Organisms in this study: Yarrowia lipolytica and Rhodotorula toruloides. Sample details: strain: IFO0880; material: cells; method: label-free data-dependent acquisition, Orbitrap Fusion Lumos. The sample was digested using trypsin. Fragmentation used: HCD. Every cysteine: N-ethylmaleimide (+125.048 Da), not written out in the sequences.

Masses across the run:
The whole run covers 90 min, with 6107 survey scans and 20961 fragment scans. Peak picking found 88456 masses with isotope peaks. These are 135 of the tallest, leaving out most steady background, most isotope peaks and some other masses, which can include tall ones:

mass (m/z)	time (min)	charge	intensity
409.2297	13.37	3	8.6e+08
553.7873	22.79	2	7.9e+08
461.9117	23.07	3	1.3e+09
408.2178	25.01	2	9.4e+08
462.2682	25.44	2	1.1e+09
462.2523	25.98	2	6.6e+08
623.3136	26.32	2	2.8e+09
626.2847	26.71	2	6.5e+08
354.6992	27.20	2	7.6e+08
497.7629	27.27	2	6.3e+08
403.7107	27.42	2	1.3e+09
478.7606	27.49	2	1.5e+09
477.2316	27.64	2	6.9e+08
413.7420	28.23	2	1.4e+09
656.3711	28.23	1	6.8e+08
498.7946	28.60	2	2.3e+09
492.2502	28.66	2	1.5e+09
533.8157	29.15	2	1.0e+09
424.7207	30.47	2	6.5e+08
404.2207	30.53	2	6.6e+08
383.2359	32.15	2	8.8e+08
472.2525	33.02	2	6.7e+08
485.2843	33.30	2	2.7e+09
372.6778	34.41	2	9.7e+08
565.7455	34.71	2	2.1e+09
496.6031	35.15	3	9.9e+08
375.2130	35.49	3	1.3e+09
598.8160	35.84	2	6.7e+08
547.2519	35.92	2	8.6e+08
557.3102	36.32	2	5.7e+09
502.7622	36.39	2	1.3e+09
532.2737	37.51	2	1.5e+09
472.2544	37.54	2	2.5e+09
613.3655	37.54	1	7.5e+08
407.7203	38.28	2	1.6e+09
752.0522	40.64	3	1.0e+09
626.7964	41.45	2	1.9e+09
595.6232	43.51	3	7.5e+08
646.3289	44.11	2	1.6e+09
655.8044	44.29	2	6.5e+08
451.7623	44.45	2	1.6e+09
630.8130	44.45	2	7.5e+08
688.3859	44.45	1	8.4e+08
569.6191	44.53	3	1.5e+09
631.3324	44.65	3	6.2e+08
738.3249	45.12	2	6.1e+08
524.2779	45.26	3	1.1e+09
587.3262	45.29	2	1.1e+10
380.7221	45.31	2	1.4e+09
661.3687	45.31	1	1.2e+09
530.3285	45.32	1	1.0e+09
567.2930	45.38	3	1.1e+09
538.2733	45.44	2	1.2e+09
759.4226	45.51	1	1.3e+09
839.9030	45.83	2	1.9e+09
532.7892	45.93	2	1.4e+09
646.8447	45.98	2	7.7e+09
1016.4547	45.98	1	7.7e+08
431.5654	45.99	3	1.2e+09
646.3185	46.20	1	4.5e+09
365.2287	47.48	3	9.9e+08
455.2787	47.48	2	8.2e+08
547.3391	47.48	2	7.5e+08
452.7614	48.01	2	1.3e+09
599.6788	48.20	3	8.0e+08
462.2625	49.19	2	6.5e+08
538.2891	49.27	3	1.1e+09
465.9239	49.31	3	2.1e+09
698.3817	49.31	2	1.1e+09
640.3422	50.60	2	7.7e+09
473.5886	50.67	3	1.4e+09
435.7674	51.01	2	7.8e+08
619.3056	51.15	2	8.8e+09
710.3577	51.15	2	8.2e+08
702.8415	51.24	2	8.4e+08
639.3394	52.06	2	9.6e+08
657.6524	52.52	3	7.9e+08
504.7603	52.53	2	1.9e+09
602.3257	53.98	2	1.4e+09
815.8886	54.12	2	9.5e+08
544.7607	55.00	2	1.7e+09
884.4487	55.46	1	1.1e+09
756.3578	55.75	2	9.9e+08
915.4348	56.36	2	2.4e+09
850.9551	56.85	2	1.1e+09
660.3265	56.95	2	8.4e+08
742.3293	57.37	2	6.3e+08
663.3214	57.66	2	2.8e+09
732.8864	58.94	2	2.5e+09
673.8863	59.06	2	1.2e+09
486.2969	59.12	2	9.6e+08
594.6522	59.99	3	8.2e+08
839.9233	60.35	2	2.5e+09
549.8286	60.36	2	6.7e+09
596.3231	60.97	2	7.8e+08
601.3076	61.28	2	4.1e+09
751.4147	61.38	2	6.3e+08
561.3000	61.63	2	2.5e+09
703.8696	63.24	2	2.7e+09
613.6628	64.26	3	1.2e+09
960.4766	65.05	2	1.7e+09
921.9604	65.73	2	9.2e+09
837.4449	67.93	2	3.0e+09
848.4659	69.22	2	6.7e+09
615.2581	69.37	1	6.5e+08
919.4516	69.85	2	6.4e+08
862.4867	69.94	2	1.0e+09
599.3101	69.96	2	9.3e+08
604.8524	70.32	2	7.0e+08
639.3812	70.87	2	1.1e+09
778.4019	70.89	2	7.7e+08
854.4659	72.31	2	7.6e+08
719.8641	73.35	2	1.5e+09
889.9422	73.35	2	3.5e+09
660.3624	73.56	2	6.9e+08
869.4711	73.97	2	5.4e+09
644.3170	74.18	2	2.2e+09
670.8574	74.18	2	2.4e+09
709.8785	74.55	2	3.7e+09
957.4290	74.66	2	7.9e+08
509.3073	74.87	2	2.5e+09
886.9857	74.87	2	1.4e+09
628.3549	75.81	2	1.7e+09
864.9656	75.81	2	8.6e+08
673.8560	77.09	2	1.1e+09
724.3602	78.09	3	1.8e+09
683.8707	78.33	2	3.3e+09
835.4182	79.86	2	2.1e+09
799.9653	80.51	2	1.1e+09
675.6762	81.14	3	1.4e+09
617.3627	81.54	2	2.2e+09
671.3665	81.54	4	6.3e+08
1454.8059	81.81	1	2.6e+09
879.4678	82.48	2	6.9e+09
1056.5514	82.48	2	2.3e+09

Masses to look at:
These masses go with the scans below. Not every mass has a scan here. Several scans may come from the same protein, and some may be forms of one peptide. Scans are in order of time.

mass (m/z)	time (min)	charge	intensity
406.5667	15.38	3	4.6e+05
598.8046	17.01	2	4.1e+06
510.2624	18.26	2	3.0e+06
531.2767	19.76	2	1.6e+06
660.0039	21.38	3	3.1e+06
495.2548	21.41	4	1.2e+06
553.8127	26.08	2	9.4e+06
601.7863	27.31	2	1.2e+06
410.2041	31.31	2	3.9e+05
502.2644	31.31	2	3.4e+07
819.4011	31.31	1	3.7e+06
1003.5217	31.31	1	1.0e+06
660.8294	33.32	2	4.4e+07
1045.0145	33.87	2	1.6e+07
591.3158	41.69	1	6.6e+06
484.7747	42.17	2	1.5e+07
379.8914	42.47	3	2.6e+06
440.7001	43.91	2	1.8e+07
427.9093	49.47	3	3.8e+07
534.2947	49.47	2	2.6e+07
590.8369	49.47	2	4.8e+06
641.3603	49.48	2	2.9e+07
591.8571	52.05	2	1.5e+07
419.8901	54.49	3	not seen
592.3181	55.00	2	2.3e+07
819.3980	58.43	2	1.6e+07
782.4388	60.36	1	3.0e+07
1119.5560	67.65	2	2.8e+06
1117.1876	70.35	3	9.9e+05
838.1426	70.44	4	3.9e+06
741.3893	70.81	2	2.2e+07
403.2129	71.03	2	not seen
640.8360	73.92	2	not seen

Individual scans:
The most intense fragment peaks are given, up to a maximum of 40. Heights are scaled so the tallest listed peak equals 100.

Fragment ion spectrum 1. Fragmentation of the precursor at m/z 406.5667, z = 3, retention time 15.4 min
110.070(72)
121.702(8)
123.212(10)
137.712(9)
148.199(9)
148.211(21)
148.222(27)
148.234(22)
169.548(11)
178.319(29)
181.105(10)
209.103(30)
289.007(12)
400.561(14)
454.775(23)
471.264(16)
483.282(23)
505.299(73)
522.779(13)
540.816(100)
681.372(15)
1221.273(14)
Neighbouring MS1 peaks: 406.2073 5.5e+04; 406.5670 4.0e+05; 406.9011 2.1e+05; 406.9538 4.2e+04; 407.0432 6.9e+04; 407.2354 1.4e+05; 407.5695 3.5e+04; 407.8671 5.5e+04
Fragment matches:
471.26,y4
454.78,y8^2+
505.30,y9^2+
540.82,y10^2+
209.10,b2
681.37,y6-NH3
181.11,a2
400.56,prec-H2O^3+
110.07,immonium H
What it could be:
* HATPLARPQAR - fairly high, 90%
Protein: BY PROTMAP: gi|342320639|gb|EGU12578.1| Hob3p [Rhodotorula glutinis ATCC 204091] (FGENESH: predicted gene_1.128, A0A0K3C6I6)

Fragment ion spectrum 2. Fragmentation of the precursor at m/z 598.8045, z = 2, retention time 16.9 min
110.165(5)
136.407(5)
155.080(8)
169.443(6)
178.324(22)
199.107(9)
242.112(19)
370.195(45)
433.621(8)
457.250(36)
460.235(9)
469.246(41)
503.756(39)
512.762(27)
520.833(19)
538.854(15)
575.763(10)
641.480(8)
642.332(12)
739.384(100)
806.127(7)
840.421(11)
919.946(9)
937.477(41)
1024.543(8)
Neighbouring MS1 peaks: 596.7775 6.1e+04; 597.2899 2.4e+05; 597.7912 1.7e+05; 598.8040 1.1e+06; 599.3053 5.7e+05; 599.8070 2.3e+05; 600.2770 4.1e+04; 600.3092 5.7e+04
Fragment matches:
457.25,y5
642.33,y7
739.38,y8
370.20,y8^2+
840.42,y9
937.48,y10
469.25,y10^2+
512.76,y11^2+
460.24,y10-H2O^2+
503.76,y11-H2O^2+
155.08,b2-H2O
242.11,b3-H2O
199.11,PT internal
What it could be:
* ATSPTPGQPGAGR - high, 98%
Protein: Stress response protein NST1 (FGENESH: predicted gene_13.259, A0A0K3CNL1)

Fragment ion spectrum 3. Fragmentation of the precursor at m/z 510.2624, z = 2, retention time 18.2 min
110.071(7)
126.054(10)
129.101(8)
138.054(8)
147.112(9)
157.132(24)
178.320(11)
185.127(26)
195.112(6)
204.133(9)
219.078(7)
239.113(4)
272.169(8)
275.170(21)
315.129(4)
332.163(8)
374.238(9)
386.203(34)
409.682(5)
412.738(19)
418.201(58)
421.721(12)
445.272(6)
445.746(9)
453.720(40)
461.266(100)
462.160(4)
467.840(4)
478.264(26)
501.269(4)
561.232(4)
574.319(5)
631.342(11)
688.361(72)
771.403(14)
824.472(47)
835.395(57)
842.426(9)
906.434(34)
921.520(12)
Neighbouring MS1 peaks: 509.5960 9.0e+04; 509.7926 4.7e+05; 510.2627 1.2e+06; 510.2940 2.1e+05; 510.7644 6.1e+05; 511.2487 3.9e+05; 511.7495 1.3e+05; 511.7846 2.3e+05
Fragment matches:
147.11,y1
204.13,y2
275.17,y3
374.24,y4
445.27,y5
574.32,y6
631.34,y7
688.36,y8
835.40,y9
418.20,y9^2+
906.43,y10
453.72,y10^2+
185.13,b2
332.16,b3
129.10,y1-H2O
386.20,y9-CH4SO^2+
421.72,y10-CH4SO^2+
157.13,a2
478.26,prec-CH4SO^2+
219.08,AM[Oxidation] internal
315.13,GGEA internal
What it could be:
* IAM[Oxidation]GGEAVAGK - high, 99%
Protein: Aldehyde/histidinol dehydrogenase (FGENESH: predicted gene_15.61, A0A0K3CMN4)

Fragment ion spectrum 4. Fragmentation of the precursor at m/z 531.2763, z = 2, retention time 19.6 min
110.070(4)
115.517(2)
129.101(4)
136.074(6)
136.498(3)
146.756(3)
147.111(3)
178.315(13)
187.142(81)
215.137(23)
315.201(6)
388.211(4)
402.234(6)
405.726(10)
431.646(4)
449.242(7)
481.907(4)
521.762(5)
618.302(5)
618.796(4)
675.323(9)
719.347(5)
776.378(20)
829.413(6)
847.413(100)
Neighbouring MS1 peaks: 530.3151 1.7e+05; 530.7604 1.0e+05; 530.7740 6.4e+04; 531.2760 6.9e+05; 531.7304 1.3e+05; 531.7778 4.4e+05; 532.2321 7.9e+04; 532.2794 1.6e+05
Fragment matches:
147.11,y1
315.20,y3
402.23,y4
618.30,y6
719.35,y7
776.38,y8
847.41,y9
215.14,b2
129.10,y1-H2O
829.41,y9-H2O
187.14,a2
What it could be:
* TIAGTTDSPAK - high, 99%
Protein: Glycerol-3-phosphate dehydrogenase (FGENESH: predicted gene_14.256, A0A0K3CQV9)

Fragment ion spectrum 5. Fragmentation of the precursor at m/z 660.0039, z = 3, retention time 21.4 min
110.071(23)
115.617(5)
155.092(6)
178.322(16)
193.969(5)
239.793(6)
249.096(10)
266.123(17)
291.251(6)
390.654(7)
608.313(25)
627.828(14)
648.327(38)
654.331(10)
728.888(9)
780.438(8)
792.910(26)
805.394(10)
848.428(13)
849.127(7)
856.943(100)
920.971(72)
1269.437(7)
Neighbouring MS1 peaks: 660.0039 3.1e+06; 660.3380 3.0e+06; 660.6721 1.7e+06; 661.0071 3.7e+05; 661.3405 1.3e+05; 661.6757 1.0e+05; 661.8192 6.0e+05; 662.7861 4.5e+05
Fragment matches:
780.44,y7
728.89,y12^2+
792.91,y13^2+
856.94,y14^2+
920.97,y15^2+
266.12,b2
648.33,b10^2+
805.39,b13^2+
848.43,y14-NH3^2+
249.10,b2-NH3
654.33,prec-NH3^3+
110.07,immonium H
What it could be:
* HQQQQQYTRPINSPPR - fairly high, 90%
Protein: Proteophosphoglycan 5 (AAT19DRAFT_13026, A0A2T0ADD9)

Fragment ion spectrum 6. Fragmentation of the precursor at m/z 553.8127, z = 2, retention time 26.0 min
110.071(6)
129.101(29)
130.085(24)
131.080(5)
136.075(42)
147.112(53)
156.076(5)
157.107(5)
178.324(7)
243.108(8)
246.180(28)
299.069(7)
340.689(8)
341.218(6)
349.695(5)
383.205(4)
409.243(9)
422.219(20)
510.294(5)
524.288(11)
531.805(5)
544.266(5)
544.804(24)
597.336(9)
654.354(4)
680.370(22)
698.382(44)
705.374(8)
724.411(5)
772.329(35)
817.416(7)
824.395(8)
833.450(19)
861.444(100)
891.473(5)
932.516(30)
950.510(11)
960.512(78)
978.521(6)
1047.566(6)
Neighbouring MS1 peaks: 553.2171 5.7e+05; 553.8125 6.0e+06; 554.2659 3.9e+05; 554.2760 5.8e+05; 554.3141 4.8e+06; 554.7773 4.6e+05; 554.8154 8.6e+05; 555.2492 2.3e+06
Fragment matches:
147.11,y1
246.18,y2
409.24,y3
510.29,y4
724.41,y6
950.51,y8
383.21,b3
597.34,b5
698.38,b6
349.70,b6^2+
861.44,b7
960.51,b8
129.10,y1-H2O
130.09,y1-NH3
932.52,y8-H2O
680.37,b6-H2O
340.69,b6-H2O^2+
422.22,b7-H2O^2+
833.45,a7
544.80,prec-H2O^2+
136.08,immonium Y
What it could be:
* RPETITYVK - high, 99%
Protein: Uncharacterized protein (Rt10032_c12g4849, A0A511KKC7)

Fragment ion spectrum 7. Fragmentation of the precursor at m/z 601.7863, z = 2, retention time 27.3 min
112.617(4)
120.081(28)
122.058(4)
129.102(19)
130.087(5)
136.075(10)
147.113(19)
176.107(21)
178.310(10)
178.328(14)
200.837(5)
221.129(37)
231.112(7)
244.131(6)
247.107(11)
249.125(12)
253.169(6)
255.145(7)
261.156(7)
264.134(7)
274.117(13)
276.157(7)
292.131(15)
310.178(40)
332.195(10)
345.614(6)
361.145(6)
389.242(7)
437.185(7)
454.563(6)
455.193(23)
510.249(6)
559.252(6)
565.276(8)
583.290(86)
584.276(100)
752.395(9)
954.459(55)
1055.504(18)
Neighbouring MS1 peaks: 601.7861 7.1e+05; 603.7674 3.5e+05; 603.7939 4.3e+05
Fragment matches:
147.11,y1
261.16,y2
332.20,y3
752.40,y7
954.46,y9
1055.50,y10
249.13,b2
129.10,y1-H2O
130.09,y1-NH3
244.13,y2-NH3
231.11,b2-H2O
221.13,a2
120.08,immonium F
136.08,immonium Y
What it could be:
* FTSDGTYVANK - high, 98%
Protein: GYF domain-containing protein (FGENESH: predicted gene_7.348, A0A0K3CHJ1)

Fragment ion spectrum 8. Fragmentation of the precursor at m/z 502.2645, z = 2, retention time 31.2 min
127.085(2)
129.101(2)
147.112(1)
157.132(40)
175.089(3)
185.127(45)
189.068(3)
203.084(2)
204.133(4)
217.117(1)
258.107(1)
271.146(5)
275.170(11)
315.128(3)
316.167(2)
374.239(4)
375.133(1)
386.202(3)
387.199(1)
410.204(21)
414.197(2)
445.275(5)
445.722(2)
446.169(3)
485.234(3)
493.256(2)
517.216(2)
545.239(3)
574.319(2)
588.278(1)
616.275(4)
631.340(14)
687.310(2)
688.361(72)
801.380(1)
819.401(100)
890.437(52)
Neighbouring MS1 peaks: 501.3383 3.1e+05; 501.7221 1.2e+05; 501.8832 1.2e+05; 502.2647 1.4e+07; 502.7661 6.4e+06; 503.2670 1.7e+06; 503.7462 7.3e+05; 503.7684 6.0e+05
Compared with scan 3, this peptide measures about 16.00 Da lighter. Recurring here: scan 3's y1, y2, y3, y4, y5, y6, y7 and y8. Shifted by that mass, divided by the ion's charge: scan 3's b3 to 316.17, y9 to 819.40, y9^2+ to 410.20, y10 to 890.44, y10^2+ to 445.72.
Fragment matches:
147.11,y1
204.13,y2
275.17,y3
374.24,y4
445.28,y5
574.32,y6
631.34,y7
688.36,y8
819.40,y9
410.20,y9^2+
890.44,y10
445.72,y10^2+
185.13,b2
316.17,b3
129.10,y1-H2O
157.13,a2
493.26,prec-H2O^2+
175.09,AM-CO internal
189.07,MG internal
203.08,AM internal
258.11,GEA internal
315.13,GGEA internal
375.13,MGGE internal
What it could be:
* IAMGGEAVAGK - high, 99%
Protein: Aldehyde/histidinol dehydrogenase (FGENESH: predicted gene_15.61, A0A0K3CMN4)

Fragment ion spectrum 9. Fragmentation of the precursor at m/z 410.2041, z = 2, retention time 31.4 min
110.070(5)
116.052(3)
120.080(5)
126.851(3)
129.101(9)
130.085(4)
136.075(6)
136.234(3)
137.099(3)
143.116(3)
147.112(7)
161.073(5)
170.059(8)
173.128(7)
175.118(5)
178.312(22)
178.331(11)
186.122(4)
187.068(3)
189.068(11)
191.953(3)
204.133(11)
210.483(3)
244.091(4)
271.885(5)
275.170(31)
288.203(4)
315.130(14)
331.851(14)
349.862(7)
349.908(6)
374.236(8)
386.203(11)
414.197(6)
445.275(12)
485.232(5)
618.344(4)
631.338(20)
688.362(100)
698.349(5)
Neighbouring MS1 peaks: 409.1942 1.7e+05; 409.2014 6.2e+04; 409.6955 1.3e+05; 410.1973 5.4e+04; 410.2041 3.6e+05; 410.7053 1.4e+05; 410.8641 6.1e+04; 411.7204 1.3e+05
Compared with scan 8, this peptide measures about 184.12 Da lighter. The two peak together, so the shorter may have broken off the longer in the ion source. The peaks in common include scan 8's y1, y2, y3, y4, y5, y7 and y8.
Fragment matches:
147.11,y1
204.13,y2
275.17,y3
374.24,y4
445.28,y5
631.34,y7
688.36,y8
189.07,b2
129.10,y1-H2O
130.09,y1-NH3
186.12,y2-H2O
161.07,a2
244.09,GGE internal
315.13,GGEA internal
What it could be:
* MGGEAVAGK - high, 99%
Protein: Aldehyde/histidinol dehydrogenase (FGENESH: predicted gene_15.61, A0A0K3CMN4)

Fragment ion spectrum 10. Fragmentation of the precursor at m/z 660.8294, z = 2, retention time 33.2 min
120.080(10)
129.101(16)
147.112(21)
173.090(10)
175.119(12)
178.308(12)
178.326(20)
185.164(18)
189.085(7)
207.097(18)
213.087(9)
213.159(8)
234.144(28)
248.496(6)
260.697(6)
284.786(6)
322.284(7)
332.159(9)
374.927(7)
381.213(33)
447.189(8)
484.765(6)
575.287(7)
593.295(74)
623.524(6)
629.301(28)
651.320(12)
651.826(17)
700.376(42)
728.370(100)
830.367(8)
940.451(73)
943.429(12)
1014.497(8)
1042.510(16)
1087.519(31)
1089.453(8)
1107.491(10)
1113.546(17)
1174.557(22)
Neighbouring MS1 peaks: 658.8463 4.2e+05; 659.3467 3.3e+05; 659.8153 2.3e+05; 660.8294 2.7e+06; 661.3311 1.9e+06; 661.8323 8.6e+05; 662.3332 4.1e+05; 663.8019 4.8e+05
Fragment matches: none
What it could be: no reliable match

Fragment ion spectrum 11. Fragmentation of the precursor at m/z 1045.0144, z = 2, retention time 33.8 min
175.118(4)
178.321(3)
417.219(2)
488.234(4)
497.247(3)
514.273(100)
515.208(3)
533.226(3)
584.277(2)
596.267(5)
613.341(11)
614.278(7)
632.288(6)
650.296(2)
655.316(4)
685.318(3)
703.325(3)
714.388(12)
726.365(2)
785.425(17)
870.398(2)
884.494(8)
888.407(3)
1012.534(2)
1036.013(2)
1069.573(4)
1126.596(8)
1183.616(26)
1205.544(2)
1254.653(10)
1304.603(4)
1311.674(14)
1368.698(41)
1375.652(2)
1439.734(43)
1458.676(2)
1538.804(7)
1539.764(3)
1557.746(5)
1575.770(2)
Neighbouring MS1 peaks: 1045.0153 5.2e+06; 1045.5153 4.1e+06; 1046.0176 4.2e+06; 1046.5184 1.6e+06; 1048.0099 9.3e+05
Fragment matches:
175.12,y1
417.22,y4
514.27,y5
613.34,y6
714.39,y7
785.43,y8
884.49,y9
1069.57,y11
1126.60,y12
1183.62,y13
1254.65,y14
1311.67,y15
1368.70,y16
1439.73,y17
1538.80,y18
650.30,b7
1205.54,b15
1304.60,b16
1375.65,b17
1575.77,b19
497.25,y5-NH3
632.29,b7-H2O
703.33,b8-H2O
888.41,b11-H2O
1458.68,b18-H2O
1557.75,b19-H2O
1036.01,prec-H2O^2+
What it could be:
* TSSSSTVAGGAGGGQVATVPGGQR - high, 99%
Protein: BY PROTMAP: gi|472587140|gb|EMS24639.1| clock controlled protein [Rhodosporidium toruloides NP11] gi|647394674|emb|CDR35907.1| RHTO0S01e09890g1_1 [Rhodosporidium toruloides] (FGENESH: predicted gene_2.449, A0A0K3C6W6)

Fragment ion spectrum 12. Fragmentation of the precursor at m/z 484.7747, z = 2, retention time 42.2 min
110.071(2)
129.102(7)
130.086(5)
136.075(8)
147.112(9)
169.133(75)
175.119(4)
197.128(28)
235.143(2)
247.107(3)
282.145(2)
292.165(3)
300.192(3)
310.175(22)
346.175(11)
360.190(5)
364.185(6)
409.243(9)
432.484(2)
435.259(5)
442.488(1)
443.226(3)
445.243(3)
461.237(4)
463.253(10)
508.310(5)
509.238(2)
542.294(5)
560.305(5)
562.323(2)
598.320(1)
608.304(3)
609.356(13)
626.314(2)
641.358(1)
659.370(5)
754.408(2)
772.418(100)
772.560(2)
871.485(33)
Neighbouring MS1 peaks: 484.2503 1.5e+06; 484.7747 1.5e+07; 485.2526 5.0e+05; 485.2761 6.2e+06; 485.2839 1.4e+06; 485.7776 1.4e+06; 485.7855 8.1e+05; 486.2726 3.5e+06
Fragment matches:
147.11,y1
310.18,y2
409.24,y3
508.31,y4
609.36,y5
772.42,y6
871.49,y7
197.13,b2
360.19,b3
461.24,b4
560.31,b5
659.37,b6
129.10,y1-H2O
130.09,y1-NH3
292.17,y2-H2O
754.41,y6-H2O
443.23,b4-H2O
542.29,b5-H2O
641.36,b6-H2O
169.13,a2
300.19,TVV internal
346.18,VYT-H2O internal
364.19,VYT internal
463.25,VYTV internal
136.08,immonium Y
What it could be:
* PVYTVVYK - high, 99%
Protein: BY PROTMAP: gi|342319356|gb|EGU11305.1| polyketide synthase [Rhodotorula glutinis ATCC 204091] (FGENESH: predicted gene_1.270, A0A0K3C4A0)

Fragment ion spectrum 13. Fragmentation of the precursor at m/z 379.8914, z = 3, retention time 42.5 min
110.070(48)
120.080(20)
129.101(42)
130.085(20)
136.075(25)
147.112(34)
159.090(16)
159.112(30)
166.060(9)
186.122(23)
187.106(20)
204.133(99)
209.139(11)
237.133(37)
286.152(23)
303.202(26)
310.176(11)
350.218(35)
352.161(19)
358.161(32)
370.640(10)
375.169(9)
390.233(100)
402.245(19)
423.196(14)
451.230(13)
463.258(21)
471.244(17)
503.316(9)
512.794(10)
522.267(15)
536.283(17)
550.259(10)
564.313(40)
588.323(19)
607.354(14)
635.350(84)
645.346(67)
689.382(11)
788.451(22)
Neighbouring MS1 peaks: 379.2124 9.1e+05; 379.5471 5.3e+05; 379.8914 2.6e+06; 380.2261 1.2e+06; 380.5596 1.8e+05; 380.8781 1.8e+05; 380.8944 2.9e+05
Fragment matches:
147.11,y1
204.13,y2
303.20,y3
390.23,y4
503.32,y5
689.38,y7
788.45,y8
463.26,y9^2+
512.79,y10^2+
350.22,b3
564.31,b5
635.35,b6
129.10,y1-H2O
130.09,y1-NH3
186.12,y2-H2O
187.11,y2-NH3
607.35,a6
209.14,VH-CO internal
237.13,VH internal
352.16,HVD internal
423.20,HVDA internal
451.23,VHVD internal
110.07,immonium H
What it could be:
* IVHVDAISVGK - high, 99%
Protein: Aldehyde/histidinol dehydrogenase (FGENESH: predicted gene_15.61, A0A0K3CMN4)

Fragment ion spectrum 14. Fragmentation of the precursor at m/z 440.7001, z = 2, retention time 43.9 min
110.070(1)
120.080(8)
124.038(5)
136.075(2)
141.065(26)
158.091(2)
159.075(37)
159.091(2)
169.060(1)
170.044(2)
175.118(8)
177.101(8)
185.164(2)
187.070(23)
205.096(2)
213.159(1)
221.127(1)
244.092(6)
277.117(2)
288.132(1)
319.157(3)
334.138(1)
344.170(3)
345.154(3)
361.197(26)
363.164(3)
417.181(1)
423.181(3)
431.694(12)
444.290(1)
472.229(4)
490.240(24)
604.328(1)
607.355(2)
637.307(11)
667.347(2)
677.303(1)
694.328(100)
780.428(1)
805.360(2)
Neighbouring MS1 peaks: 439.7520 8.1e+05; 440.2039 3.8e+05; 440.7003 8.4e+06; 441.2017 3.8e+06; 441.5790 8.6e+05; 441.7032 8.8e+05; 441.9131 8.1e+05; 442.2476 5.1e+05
Fragment matches:
175.12,y1
361.20,y2
490.24,y3
637.31,y4
319.16,y4^2+
694.33,y5
187.07,b2
244.09,b3
158.09,y1-NH3
344.17,y2-NH3
472.23,y3-H2O
677.30,y5-NH3
805.36,y6-H2O
169.06,b2-H2O
159.08,a2
431.69,prec-H2O^2+
177.10,GF-CO internal
205.10,GF internal
277.12,FE internal
334.14,EGF internal
120.08,immonium F
159.09,immonium W
What it could be:
* GEGFEWR - high, 99%
Protein: RHTO0S02e15148g1_1 (RHTO0S_02e15148g, A0A061AK32)

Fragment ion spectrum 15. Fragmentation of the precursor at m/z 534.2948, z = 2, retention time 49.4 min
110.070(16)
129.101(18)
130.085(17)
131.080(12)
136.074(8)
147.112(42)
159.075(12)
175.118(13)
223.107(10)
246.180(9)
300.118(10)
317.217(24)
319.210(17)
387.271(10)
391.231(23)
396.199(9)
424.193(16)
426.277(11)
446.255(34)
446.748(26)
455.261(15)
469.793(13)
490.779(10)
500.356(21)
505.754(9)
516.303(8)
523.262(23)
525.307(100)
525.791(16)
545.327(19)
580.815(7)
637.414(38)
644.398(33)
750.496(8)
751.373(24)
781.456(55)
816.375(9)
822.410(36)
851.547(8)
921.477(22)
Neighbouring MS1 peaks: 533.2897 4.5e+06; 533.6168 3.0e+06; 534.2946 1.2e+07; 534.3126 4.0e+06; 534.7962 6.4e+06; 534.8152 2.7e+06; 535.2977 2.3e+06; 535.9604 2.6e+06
Fragment matches:
147.11,y1
246.18,y2
317.22,y3
545.33,y5
644.40,y6
781.46,y7
391.23,y7^2+
455.26,y8^2+
490.78,y9^2+
159.08,b2
424.19,b4
523.26,b5
751.37,b7
822.41,b8
921.48,b9
129.10,y1-H2O
130.09,y1-NH3
446.26,y8-H2O^2+
446.75,y8-NH3^2+
131.08,a2
396.20,a4
110.07,immonium H
What it could be:
* SAQHVLDAVK - high, 99%
Protein: DNA polymerase epsilon subunit D (AAT19DRAFT_12067, A0A2T0AF65)

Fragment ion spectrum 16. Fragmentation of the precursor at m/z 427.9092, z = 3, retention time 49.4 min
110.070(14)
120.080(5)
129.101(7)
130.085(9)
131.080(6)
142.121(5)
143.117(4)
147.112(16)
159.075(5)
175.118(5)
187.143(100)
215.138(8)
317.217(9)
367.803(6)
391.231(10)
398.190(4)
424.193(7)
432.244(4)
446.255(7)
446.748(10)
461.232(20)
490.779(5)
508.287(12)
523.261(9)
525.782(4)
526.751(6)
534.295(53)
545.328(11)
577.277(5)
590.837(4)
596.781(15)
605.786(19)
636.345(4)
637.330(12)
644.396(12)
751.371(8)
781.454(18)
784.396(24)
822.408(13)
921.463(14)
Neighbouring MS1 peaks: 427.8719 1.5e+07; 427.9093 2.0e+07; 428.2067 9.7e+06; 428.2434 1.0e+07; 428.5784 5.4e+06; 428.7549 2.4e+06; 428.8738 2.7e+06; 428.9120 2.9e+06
Compared with scan 15, the neutral mass is about 214.13 Da heavier. The two peak together, so the shorter may have broken off the longer in the ion source. Recurring here: scan 15's y1, y3, y5, y6, y7, y7^2+ and y9^2+.
Fragment matches:
147.11,y1
317.22,y3
432.24,y4
545.33,y5
644.40,y6
781.45,y7
391.23,y7^2+
490.78,y9^2+
534.30,y10^2+
590.84,y11^2+
215.14,b2
129.10,y1-H2O
130.09,y1-NH3
446.26,y8-H2O^2+
446.75,y8-NH3^2+
525.78,y10-NH3^2+
187.14,a2
131.08,SA-CO internal
159.08,SA internal
424.19,SAQH internal
110.07,immonium H
What it could be:
* TISAQHVLDAVK - high, 99%
Protein: DNA polymerase epsilon subunit D (AAT19DRAFT_12067, A0A2T0AF65)

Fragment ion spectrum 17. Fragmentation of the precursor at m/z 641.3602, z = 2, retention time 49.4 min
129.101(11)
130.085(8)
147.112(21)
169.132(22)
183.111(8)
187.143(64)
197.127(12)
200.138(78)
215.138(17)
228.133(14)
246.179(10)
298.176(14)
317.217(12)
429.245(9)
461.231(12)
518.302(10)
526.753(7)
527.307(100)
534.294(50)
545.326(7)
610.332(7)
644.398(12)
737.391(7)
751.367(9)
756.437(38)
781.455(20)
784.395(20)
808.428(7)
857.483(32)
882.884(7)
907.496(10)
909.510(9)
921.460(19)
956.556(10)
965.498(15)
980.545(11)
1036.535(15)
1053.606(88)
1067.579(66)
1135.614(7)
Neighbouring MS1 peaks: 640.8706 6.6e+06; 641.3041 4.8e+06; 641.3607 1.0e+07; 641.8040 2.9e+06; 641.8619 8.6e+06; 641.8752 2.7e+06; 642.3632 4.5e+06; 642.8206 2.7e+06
Same neutral mass as scan 16, in a different charge state and at about the same time. Shared peaks include that scan's b2, y1, y3, y5, y6, y7 and y10^2+.
Fragment matches:
147.11,y1
246.18,y2
317.22,y3
545.33,y5
644.40,y6
781.46,y7
909.51,y8
980.55,y9
1067.58,y10
534.29,y10^2+
215.14,b2
737.39,b7
965.50,b9
1036.54,b10
1135.61,b11
129.10,y1-H2O
130.09,y1-NH3
197.13,b2-H2O
187.14,a2
What it could be:
* TISAQHVLDAVK - high, 99%
Protein: DNA polymerase epsilon subunit D (AAT19DRAFT_12067, A0A2T0AF65)

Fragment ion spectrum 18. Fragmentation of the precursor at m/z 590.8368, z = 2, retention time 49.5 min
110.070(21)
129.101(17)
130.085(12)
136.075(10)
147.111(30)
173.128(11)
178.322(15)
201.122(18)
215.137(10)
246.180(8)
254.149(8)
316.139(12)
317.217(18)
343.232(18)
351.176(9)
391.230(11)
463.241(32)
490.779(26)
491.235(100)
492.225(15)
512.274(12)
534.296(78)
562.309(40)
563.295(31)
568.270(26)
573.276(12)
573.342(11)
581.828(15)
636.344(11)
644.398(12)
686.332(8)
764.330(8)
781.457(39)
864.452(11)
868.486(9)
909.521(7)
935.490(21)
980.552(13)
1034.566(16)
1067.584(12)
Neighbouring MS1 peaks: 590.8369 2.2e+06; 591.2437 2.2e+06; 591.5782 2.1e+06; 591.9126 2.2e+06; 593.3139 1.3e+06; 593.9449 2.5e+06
Relative to scan 16, this peptide measures about 101.05 Da lighter. The two peak together, so the shorter may have broken off the longer in the ion source. Shared peaks include that scan's y1, y3, y6, y7, y7^2+, y9^2+ and y10^2+.
Fragment matches:
147.11,y1
246.18,y2
317.22,y3
644.40,y6
781.46,y7
391.23,y7^2+
909.52,y8
980.55,y9
490.78,y9^2+
1067.58,y10
534.30,y10^2+
201.12,b2
636.34,b6
864.45,b8
935.49,b9
1034.57,b10
129.10,y1-H2O
130.09,y1-NH3
254.15,b3-H2O
173.13,a2
581.83,prec-H2O^2+
110.07,immonium H
What it could be:
* ISAQHVLDAVK - high, 99%
Protein: DNA polymerase epsilon subunit D (AAT19DRAFT_12067, A0A2T0AF65)

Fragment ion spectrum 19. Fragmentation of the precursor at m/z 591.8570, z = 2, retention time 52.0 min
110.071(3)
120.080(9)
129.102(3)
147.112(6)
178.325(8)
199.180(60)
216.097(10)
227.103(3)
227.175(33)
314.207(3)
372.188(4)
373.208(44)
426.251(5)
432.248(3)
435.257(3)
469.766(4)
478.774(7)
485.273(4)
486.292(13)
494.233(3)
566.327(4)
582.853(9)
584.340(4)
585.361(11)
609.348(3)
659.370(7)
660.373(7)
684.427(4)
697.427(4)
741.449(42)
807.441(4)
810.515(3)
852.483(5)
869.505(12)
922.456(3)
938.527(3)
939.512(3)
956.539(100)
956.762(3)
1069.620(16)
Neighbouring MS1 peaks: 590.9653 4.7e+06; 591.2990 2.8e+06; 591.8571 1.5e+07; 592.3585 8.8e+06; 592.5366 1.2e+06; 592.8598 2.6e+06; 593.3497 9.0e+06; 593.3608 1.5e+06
Fragment matches:
147.11,y1
373.21,y3
486.29,y4
585.36,y5
684.43,y6
741.45,y7
869.51,y8
435.26,y8^2+
956.54,y9
478.77,y9^2+
1069.62,y10
227.18,b2
314.21,b3
697.43,b7
810.52,b8
129.10,y1-H2O
852.48,y8-NH3
426.25,y8-H2O^2+
938.53,y9-H2O
939.51,y9-NH3
469.77,y9-H2O^2+
199.18,a2
582.85,prec-H2O^2+
216.10,SQ internal
227.10,PE internal
372.19,SQGV internal
What it could be:
* ILSQGVVLPEK - high, 99%
Protein: Uncharacterized protein (FGENESH: predicted gene_1.318, A0A0K3C718)

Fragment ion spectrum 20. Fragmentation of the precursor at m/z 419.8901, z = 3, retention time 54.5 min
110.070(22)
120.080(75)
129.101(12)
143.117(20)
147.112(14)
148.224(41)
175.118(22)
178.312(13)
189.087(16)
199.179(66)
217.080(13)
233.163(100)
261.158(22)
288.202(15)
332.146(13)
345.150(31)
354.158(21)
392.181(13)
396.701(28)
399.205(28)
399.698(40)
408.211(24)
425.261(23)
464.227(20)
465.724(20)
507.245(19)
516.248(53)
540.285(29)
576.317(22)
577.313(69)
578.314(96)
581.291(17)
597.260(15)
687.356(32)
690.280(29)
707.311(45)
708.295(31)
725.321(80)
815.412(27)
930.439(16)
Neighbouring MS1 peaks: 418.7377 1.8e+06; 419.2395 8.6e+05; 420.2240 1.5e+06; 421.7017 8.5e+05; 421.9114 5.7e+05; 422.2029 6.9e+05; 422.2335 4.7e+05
Fragment matches:
175.12,y1
288.20,y2
425.26,y3
540.29,y4
687.36,y5
815.41,y6
408.21,y6^2+
930.44,y7
465.72,y7^2+
516.25,y8^2+
399.21,y6-H2O^2+
399.70,y6-NH3^2+
507.25,y8-H2O^2+
199.18,a2
110.07,immonium H
120.08,immonium F
What it could be:
* LITDQFDHLR - high, 99%
Protein: Uncharacterized protein (FGENESH: predicted gene_6.282, A0A0K3CCL3)

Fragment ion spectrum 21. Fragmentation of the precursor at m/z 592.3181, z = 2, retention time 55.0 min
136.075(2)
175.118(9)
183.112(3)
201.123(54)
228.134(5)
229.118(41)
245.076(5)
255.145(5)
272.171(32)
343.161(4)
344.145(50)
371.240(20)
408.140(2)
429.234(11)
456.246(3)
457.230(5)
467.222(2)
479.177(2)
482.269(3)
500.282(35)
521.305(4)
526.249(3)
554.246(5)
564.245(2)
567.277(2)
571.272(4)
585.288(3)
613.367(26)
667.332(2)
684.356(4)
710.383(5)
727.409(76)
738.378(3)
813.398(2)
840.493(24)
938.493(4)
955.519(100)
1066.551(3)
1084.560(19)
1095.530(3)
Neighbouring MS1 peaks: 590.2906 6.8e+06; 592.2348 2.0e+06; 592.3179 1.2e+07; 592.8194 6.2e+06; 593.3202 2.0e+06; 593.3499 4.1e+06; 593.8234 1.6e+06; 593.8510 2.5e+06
Fragment matches:
175.12,y1
272.17,y2
371.24,y3
500.28,y4
613.37,y5
727.41,y6
840.49,y7
955.52,y8
1084.56,y9
229.12,b2
344.15,b3
457.23,b4
571.27,b5
684.36,b6
813.40,b7
255.15,y2-NH3
482.27,y4-H2O
710.38,y6-NH3
938.49,y8-NH3
1066.55,y9-H2O
554.25,b5-NH3
667.33,b6-NH3
201.12,a2
429.23,a4
228.13,IN internal
245.08,ED internal
343.16,DIN internal
456.25,DINL internal
What it could be:
* VEDINLEVPR - high, 99%
Protein: ABC transporter (AAT19DRAFT_8693, A0A2T0AHY5)

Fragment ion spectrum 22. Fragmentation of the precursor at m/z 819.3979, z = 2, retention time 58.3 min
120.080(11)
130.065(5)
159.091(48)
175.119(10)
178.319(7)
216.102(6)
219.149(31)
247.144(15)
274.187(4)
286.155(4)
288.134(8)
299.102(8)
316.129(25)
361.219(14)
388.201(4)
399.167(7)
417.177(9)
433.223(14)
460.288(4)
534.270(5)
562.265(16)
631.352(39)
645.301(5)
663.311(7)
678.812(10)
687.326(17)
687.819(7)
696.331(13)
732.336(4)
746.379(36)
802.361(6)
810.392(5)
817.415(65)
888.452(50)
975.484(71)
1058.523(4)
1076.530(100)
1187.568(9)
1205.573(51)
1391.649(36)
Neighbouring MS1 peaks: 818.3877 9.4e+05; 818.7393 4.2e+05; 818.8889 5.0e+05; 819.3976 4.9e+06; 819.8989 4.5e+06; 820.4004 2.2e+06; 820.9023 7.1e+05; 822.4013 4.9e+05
Fragment matches:
175.12,y1
274.19,y2
361.22,y3
460.29,y4
631.35,y6
746.38,y7
817.42,y8
888.45,y9
975.48,y10
1076.53,y11
1205.57,y12
1391.65,y13
696.33,y13^2+
247.14,b2
433.22,b3
562.27,b4
663.31,b5
1058.52,y11-H2O
1187.57,y12-H2O
687.33,y13-H2O^2+
687.82,y13-NH3^2+
645.30,b5-H2O
732.34,b6-H2O
219.15,a2
534.27,a4
810.39,prec-H2O^2+
286.16,VW internal
288.13,WE-CO internal
316.13,WE internal
399.17,WET-H2O internal
417.18,WET internal
120.08,immonium F
159.09,immonium W
What it could be:
* FVWETSAADGNVSVR - high, 99%
Protein: Stress response protein NST1 (FGENESH: predicted gene_13.259, A0A0K3CNL1)

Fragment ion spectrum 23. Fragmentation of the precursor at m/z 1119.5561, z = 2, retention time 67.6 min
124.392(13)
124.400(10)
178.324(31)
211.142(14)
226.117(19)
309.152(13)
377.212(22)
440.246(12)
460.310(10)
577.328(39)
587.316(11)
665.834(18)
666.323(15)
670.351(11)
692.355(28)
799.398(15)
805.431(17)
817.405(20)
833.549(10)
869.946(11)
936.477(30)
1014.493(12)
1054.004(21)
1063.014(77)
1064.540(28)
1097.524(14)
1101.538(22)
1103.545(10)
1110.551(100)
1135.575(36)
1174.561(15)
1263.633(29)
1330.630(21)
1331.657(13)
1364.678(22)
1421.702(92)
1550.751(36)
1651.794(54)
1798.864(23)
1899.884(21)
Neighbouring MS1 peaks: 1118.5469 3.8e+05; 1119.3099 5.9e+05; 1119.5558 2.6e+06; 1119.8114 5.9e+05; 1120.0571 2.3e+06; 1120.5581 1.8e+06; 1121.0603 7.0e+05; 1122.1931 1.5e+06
Fragment matches:
377.21,y3
577.33,y5
692.36,y6
805.43,y7
936.48,y8
1064.54,y9
1135.58,y10
1263.63,y11
1364.68,y12
1421.70,y13
1550.75,y14
1651.79,y15
1798.86,y16
1899.88,y17
1014.49,y18^2+
1063.01,y19^2+
211.14,b2
440.25,b4
587.32,b5
817.41,b7
1103.55,b10
1174.56,b11
1054.00,y19-H2O^2+
670.35,b6-H2O
799.40,b7-H2O
1110.55,prec-H2O^2+
226.12,PQ internal
What it could be:
* LPQTFTEGTQAQMLDTVTTR - high, 99%
Protein: Uncharacterized protein (FGENESH: predicted gene_9.161, A0A0K3CGW6)

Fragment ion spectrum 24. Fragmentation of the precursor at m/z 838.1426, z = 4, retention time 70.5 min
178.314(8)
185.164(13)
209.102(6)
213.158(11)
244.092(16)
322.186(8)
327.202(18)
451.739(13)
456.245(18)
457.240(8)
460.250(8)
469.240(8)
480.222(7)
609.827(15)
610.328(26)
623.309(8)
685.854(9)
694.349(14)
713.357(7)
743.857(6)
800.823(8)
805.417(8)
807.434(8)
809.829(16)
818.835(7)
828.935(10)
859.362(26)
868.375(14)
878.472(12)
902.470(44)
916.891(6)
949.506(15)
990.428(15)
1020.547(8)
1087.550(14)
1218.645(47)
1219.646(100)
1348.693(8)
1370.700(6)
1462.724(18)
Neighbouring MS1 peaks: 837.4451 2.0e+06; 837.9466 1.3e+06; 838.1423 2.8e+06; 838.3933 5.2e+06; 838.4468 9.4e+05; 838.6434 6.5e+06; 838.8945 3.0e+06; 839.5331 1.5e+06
Fragment matches:
322.19,y2
805.42,y7
902.47,y8
451.74,y8^2+
1087.55,y10
1370.70,y13
685.85,y13^2+
209.10,b2
480.22,b5
818.84,b17^2+
868.38,b18^2+
916.89,b19^2+
990.43,b20^2+
809.83,b17-H2O^2+
859.36,b18-H2O^2+
244.09,DGA internal
469.24,PSVGQ internal
What it could be:
* AHEAAPAMDHDGASTSSVPFPSVGQPPASLDFR - fairly high, 90%
Protein: BY PROTMAP: gi|472587140|gb|EMS24639.1| clock controlled protein [Rhodosporidium toruloides NP11] gi|647394674|emb|CDR35907.1| RHTO0S01e09890g1_1 [Rhodosporidium toruloides] (FGENESH: predicted gene_2.449, A0A0K3C6W6)
Probably co-isolated: VINEPTAAALAYGLDR, 2+, precursor 837.44. Ions: b2 213.16, b3 327.20, b4 456.25, y4 460.25, y5 623.31, y6 694.35, y7 807.43, y8 878.47, y9 949.51, y10 1020.55, y12 1218.65

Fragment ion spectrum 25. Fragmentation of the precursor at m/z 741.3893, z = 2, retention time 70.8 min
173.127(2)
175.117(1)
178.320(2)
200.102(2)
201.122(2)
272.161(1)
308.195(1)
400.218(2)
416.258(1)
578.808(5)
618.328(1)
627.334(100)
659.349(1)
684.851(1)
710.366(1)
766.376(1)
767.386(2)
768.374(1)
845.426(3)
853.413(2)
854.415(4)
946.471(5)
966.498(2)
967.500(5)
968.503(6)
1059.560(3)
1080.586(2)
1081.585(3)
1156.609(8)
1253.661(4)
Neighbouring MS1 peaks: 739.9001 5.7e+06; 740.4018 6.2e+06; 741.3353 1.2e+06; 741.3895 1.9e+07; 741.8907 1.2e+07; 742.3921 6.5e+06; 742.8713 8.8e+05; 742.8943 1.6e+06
Fragment matches:
175.12,y1
416.26,y4
659.35,y6
845.43,y7
946.47,y8
1059.56,y9
1156.61,y10
578.81,y10^2+
1253.66,y11
627.33,y11^2+
684.85,y12^2+
618.33,y11-H2O^2+
201.12,a2
308.20,PPL internal
What it could be:
* IDPPLTWNEIGAR - high, 99%
Protein: RHTO0S29e00364g1_1 (RHTO0S_29e00364g, A0A061BI50)
Probably co-isolated: SIAQILSGGQFTTR, 2+, precursor 739.90. Ions: b3 272.16, b4 400.22, y8 853.41, y9 966.50

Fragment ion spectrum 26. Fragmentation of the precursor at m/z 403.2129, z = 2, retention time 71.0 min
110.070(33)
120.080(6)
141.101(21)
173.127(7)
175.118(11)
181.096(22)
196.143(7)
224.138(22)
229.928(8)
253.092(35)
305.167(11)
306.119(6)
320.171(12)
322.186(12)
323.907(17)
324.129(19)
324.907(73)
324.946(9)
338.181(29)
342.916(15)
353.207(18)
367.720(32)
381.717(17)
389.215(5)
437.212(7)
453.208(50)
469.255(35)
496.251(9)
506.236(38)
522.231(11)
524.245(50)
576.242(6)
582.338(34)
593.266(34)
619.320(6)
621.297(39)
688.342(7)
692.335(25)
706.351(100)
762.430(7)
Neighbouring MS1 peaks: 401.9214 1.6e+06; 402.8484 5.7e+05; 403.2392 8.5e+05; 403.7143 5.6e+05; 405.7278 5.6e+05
Fragment matches:
175.12,y1
524.25,y4
621.30,y5
692.34,y6
506.24,y4-H2O
120.08,immonium F
What it could be:
* IAPFSDR - medium, 75%
* something else - very low, 25%

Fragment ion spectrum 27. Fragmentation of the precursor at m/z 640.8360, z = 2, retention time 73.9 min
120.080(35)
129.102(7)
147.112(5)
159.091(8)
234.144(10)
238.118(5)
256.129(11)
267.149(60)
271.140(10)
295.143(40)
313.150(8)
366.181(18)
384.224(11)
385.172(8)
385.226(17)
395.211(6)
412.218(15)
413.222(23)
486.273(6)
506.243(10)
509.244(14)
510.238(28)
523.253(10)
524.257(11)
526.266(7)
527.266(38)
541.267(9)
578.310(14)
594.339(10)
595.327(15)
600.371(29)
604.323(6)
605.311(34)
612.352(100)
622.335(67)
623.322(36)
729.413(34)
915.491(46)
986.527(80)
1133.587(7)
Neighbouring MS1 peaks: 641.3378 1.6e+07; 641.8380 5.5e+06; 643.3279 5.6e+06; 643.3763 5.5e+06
Fragment matches:
147.11,y1
234.14,y2
600.37,y6
729.41,y7
915.49,y8
986.53,y9
1133.59,y10
295.14,b2
366.18,b3
129.10,y1-H2O
267.15,a2
120.08,immonium F
159.09,immonium W
What it could be:
* FFAWEGPIVSK - high, 99%
Protein: ABC transporter (AAT19DRAFT_8693, A0A2T0AHY5)

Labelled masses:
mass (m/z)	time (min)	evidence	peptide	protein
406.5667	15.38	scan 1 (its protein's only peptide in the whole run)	HATPLARPQAR	BY PROTMAP: gi|342320639|gb|EGU12578.1| Hob3p [Rhodotorula glutinis ATCC 204091] (A0A0K3C6I6) (rests on one peptide)
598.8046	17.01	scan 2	ATSPTPGQPGAGR	Stress response protein NST1 (A0A0K3CNL1)
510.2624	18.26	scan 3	IAM[Oxidation]GGEAVAGK	Aldehyde/histidinol dehydrogenase (A0A0K3CMN4)
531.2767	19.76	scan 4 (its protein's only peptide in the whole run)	TIAGTTDSPAK	Glycerol-3-phosphate dehydrogenase (A0A0K3CQV9) (rests on one peptide)
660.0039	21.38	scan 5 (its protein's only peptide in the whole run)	HQQQQQYTRPINSPPR	Proteophosphoglycan 5 (A0A2T0ADD9) (rests on one peptide)
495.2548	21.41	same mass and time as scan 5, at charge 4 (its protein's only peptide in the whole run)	HQQQQQYTRPINSPPR	Proteophosphoglycan 5 (A0A2T0ADD9) (rests on one peptide)
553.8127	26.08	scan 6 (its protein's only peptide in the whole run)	RPETITYVK	Uncharacterized protein (A0A511KKC7) (rests on one peptide)
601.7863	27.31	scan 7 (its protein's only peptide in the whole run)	FTSDGTYVANK	GYF domain-containing protein (A0A0K3CHJ1) (rests on one peptide)
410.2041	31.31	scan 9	MGGEAVAGK	Aldehyde/histidinol dehydrogenase (A0A0K3CMN4)
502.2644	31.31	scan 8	IAMGGEAVAGK	Aldehyde/histidinol dehydrogenase (A0A0K3CMN4)
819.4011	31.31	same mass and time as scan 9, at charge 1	MGGEAVAGK	Aldehyde/histidinol dehydrogenase (A0A0K3CMN4)
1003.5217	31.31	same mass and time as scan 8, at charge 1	IAMGGEAVAGK	Aldehyde/histidinol dehydrogenase (A0A0K3CMN4)
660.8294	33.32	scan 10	unknown	-
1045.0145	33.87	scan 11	TSSSSTVAGGAGGGQVATVPGGQR	BY PROTMAP: gi|472587140|gb|EMS24639.1| clock controlled protein [Rhodosporidium toruloides NP11] gi|647394674|emb|CDR35907.1| RHTO0S01e09890g1_1 [Rhodosporidium toruloides] (A0A0K3C6W6)
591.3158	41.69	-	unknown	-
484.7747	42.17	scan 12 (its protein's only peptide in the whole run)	PVYTVVYK	BY PROTMAP: gi|342319356|gb|EGU11305.1| polyketide synthase [Rhodotorula glutinis ATCC 204091] (A0A0K3C4A0) (rests on one peptide)
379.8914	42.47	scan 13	IVHVDAISVGK	Aldehyde/histidinol dehydrogenase (A0A0K3CMN4)
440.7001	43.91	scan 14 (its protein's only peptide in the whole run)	GEGFEWR	RHTO0S02e15148g1_1 (A0A061AK32) (rests on one peptide)
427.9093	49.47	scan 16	TISAQHVLDAVK	DNA polymerase epsilon subunit D (A0A2T0AF65)
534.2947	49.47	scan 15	SAQHVLDAVK	DNA polymerase epsilon subunit D (A0A2T0AF65)
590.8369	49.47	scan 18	ISAQHVLDAVK	DNA polymerase epsilon subunit D (A0A2T0AF65)
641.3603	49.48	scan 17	TISAQHVLDAVK	DNA polymerase epsilon subunit D (A0A2T0AF65)
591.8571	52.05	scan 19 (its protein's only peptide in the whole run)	ILSQGVVLPEK	Uncharacterized protein (A0A0K3C718) (rests on one peptide)
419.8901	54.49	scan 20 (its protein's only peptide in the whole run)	LITDQFDHLR	Uncharacterized protein (A0A0K3CCL3) (rests on one peptide)
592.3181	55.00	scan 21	VEDINLEVPR	ABC transporter (A0A2T0AHY5)
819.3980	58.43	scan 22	FVWETSAADGNVSVR	Stress response protein NST1 (A0A0K3CNL1)
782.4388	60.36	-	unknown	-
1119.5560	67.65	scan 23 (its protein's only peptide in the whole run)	LPQTFTEGTQAQMLDTVTTR	Uncharacterized protein (A0A0K3CGW6) (rests on one peptide)
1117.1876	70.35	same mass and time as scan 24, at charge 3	AHEAAPAMDHDGASTSSVPFPSVGQPPASLDFR	BY PROTMAP: gi|472587140|gb|EMS24639.1| clock controlled protein [Rhodosporidium toruloides NP11] gi|647394674|emb|CDR35907.1| RHTO0S01e09890g1_1 [Rhodosporidium toruloides] (A0A0K3C6W6)
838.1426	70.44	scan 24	AHEAAPAMDHDGASTSSVPFPSVGQPPASLDFR	BY PROTMAP: gi|472587140|gb|EMS24639.1| clock controlled protein [Rhodosporidium toruloides NP11] gi|647394674|emb|CDR35907.1| RHTO0S01e09890g1_1 [Rhodosporidium toruloides] (A0A0K3C6W6)
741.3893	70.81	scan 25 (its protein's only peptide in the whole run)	IDPPLTWNEIGAR	RHTO0S29e00364g1_1 (A0A061BI50) (rests on one peptide)
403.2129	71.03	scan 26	IAPFSDR (uncertain)	-
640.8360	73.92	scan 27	FFAWEGPIVSK	ABC transporter (A0A2T0AHY5)

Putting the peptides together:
- Scans 2 and 22: 2 peptides of Stress response protein NST1 (FGENESH: predicted gene_13.259, A0A0K3CNL1). These scans cover residues 1101-1113 and 1441-1455 of its 1458 residues.
- Scans 3, 8, 9 and 13: 3 peptides of Aldehyde/histidinol dehydrogenase (FGENESH: predicted gene_15.61, A0A0K3CMN4). These scans cover residues 86-96 and 348-358 of its 481 residues.
- Scans 11 and 24: 2 peptides of BY PROTMAP: gi|472587140|gb|EMS24639.1| clock controlled protein [Rhodosporidium toruloides NP11] gi|647394674|emb|CDR35907.1| RHTO0S01e09890g1_1 [Rhodosporidium toruloides] (FGENESH: predicted gene_2.449, A0A0K3C6W6). These scans cover residues 65-97 and 289-312 of its 666 residues.
- Scans 15, 16, 17 and 18: 3 peptides of DNA polymerase epsilon subunit D (AAT19DRAFT_12067, A0A2T0AF65). These scans cover residues 111-122 of its 276 residues.
- Scans 21 and 27: 2 peptides of ABC transporter (AAT19DRAFT_8693, A0A2T0AHY5). These scans cover residues 419-429 and 590-599 of its 1441 residues.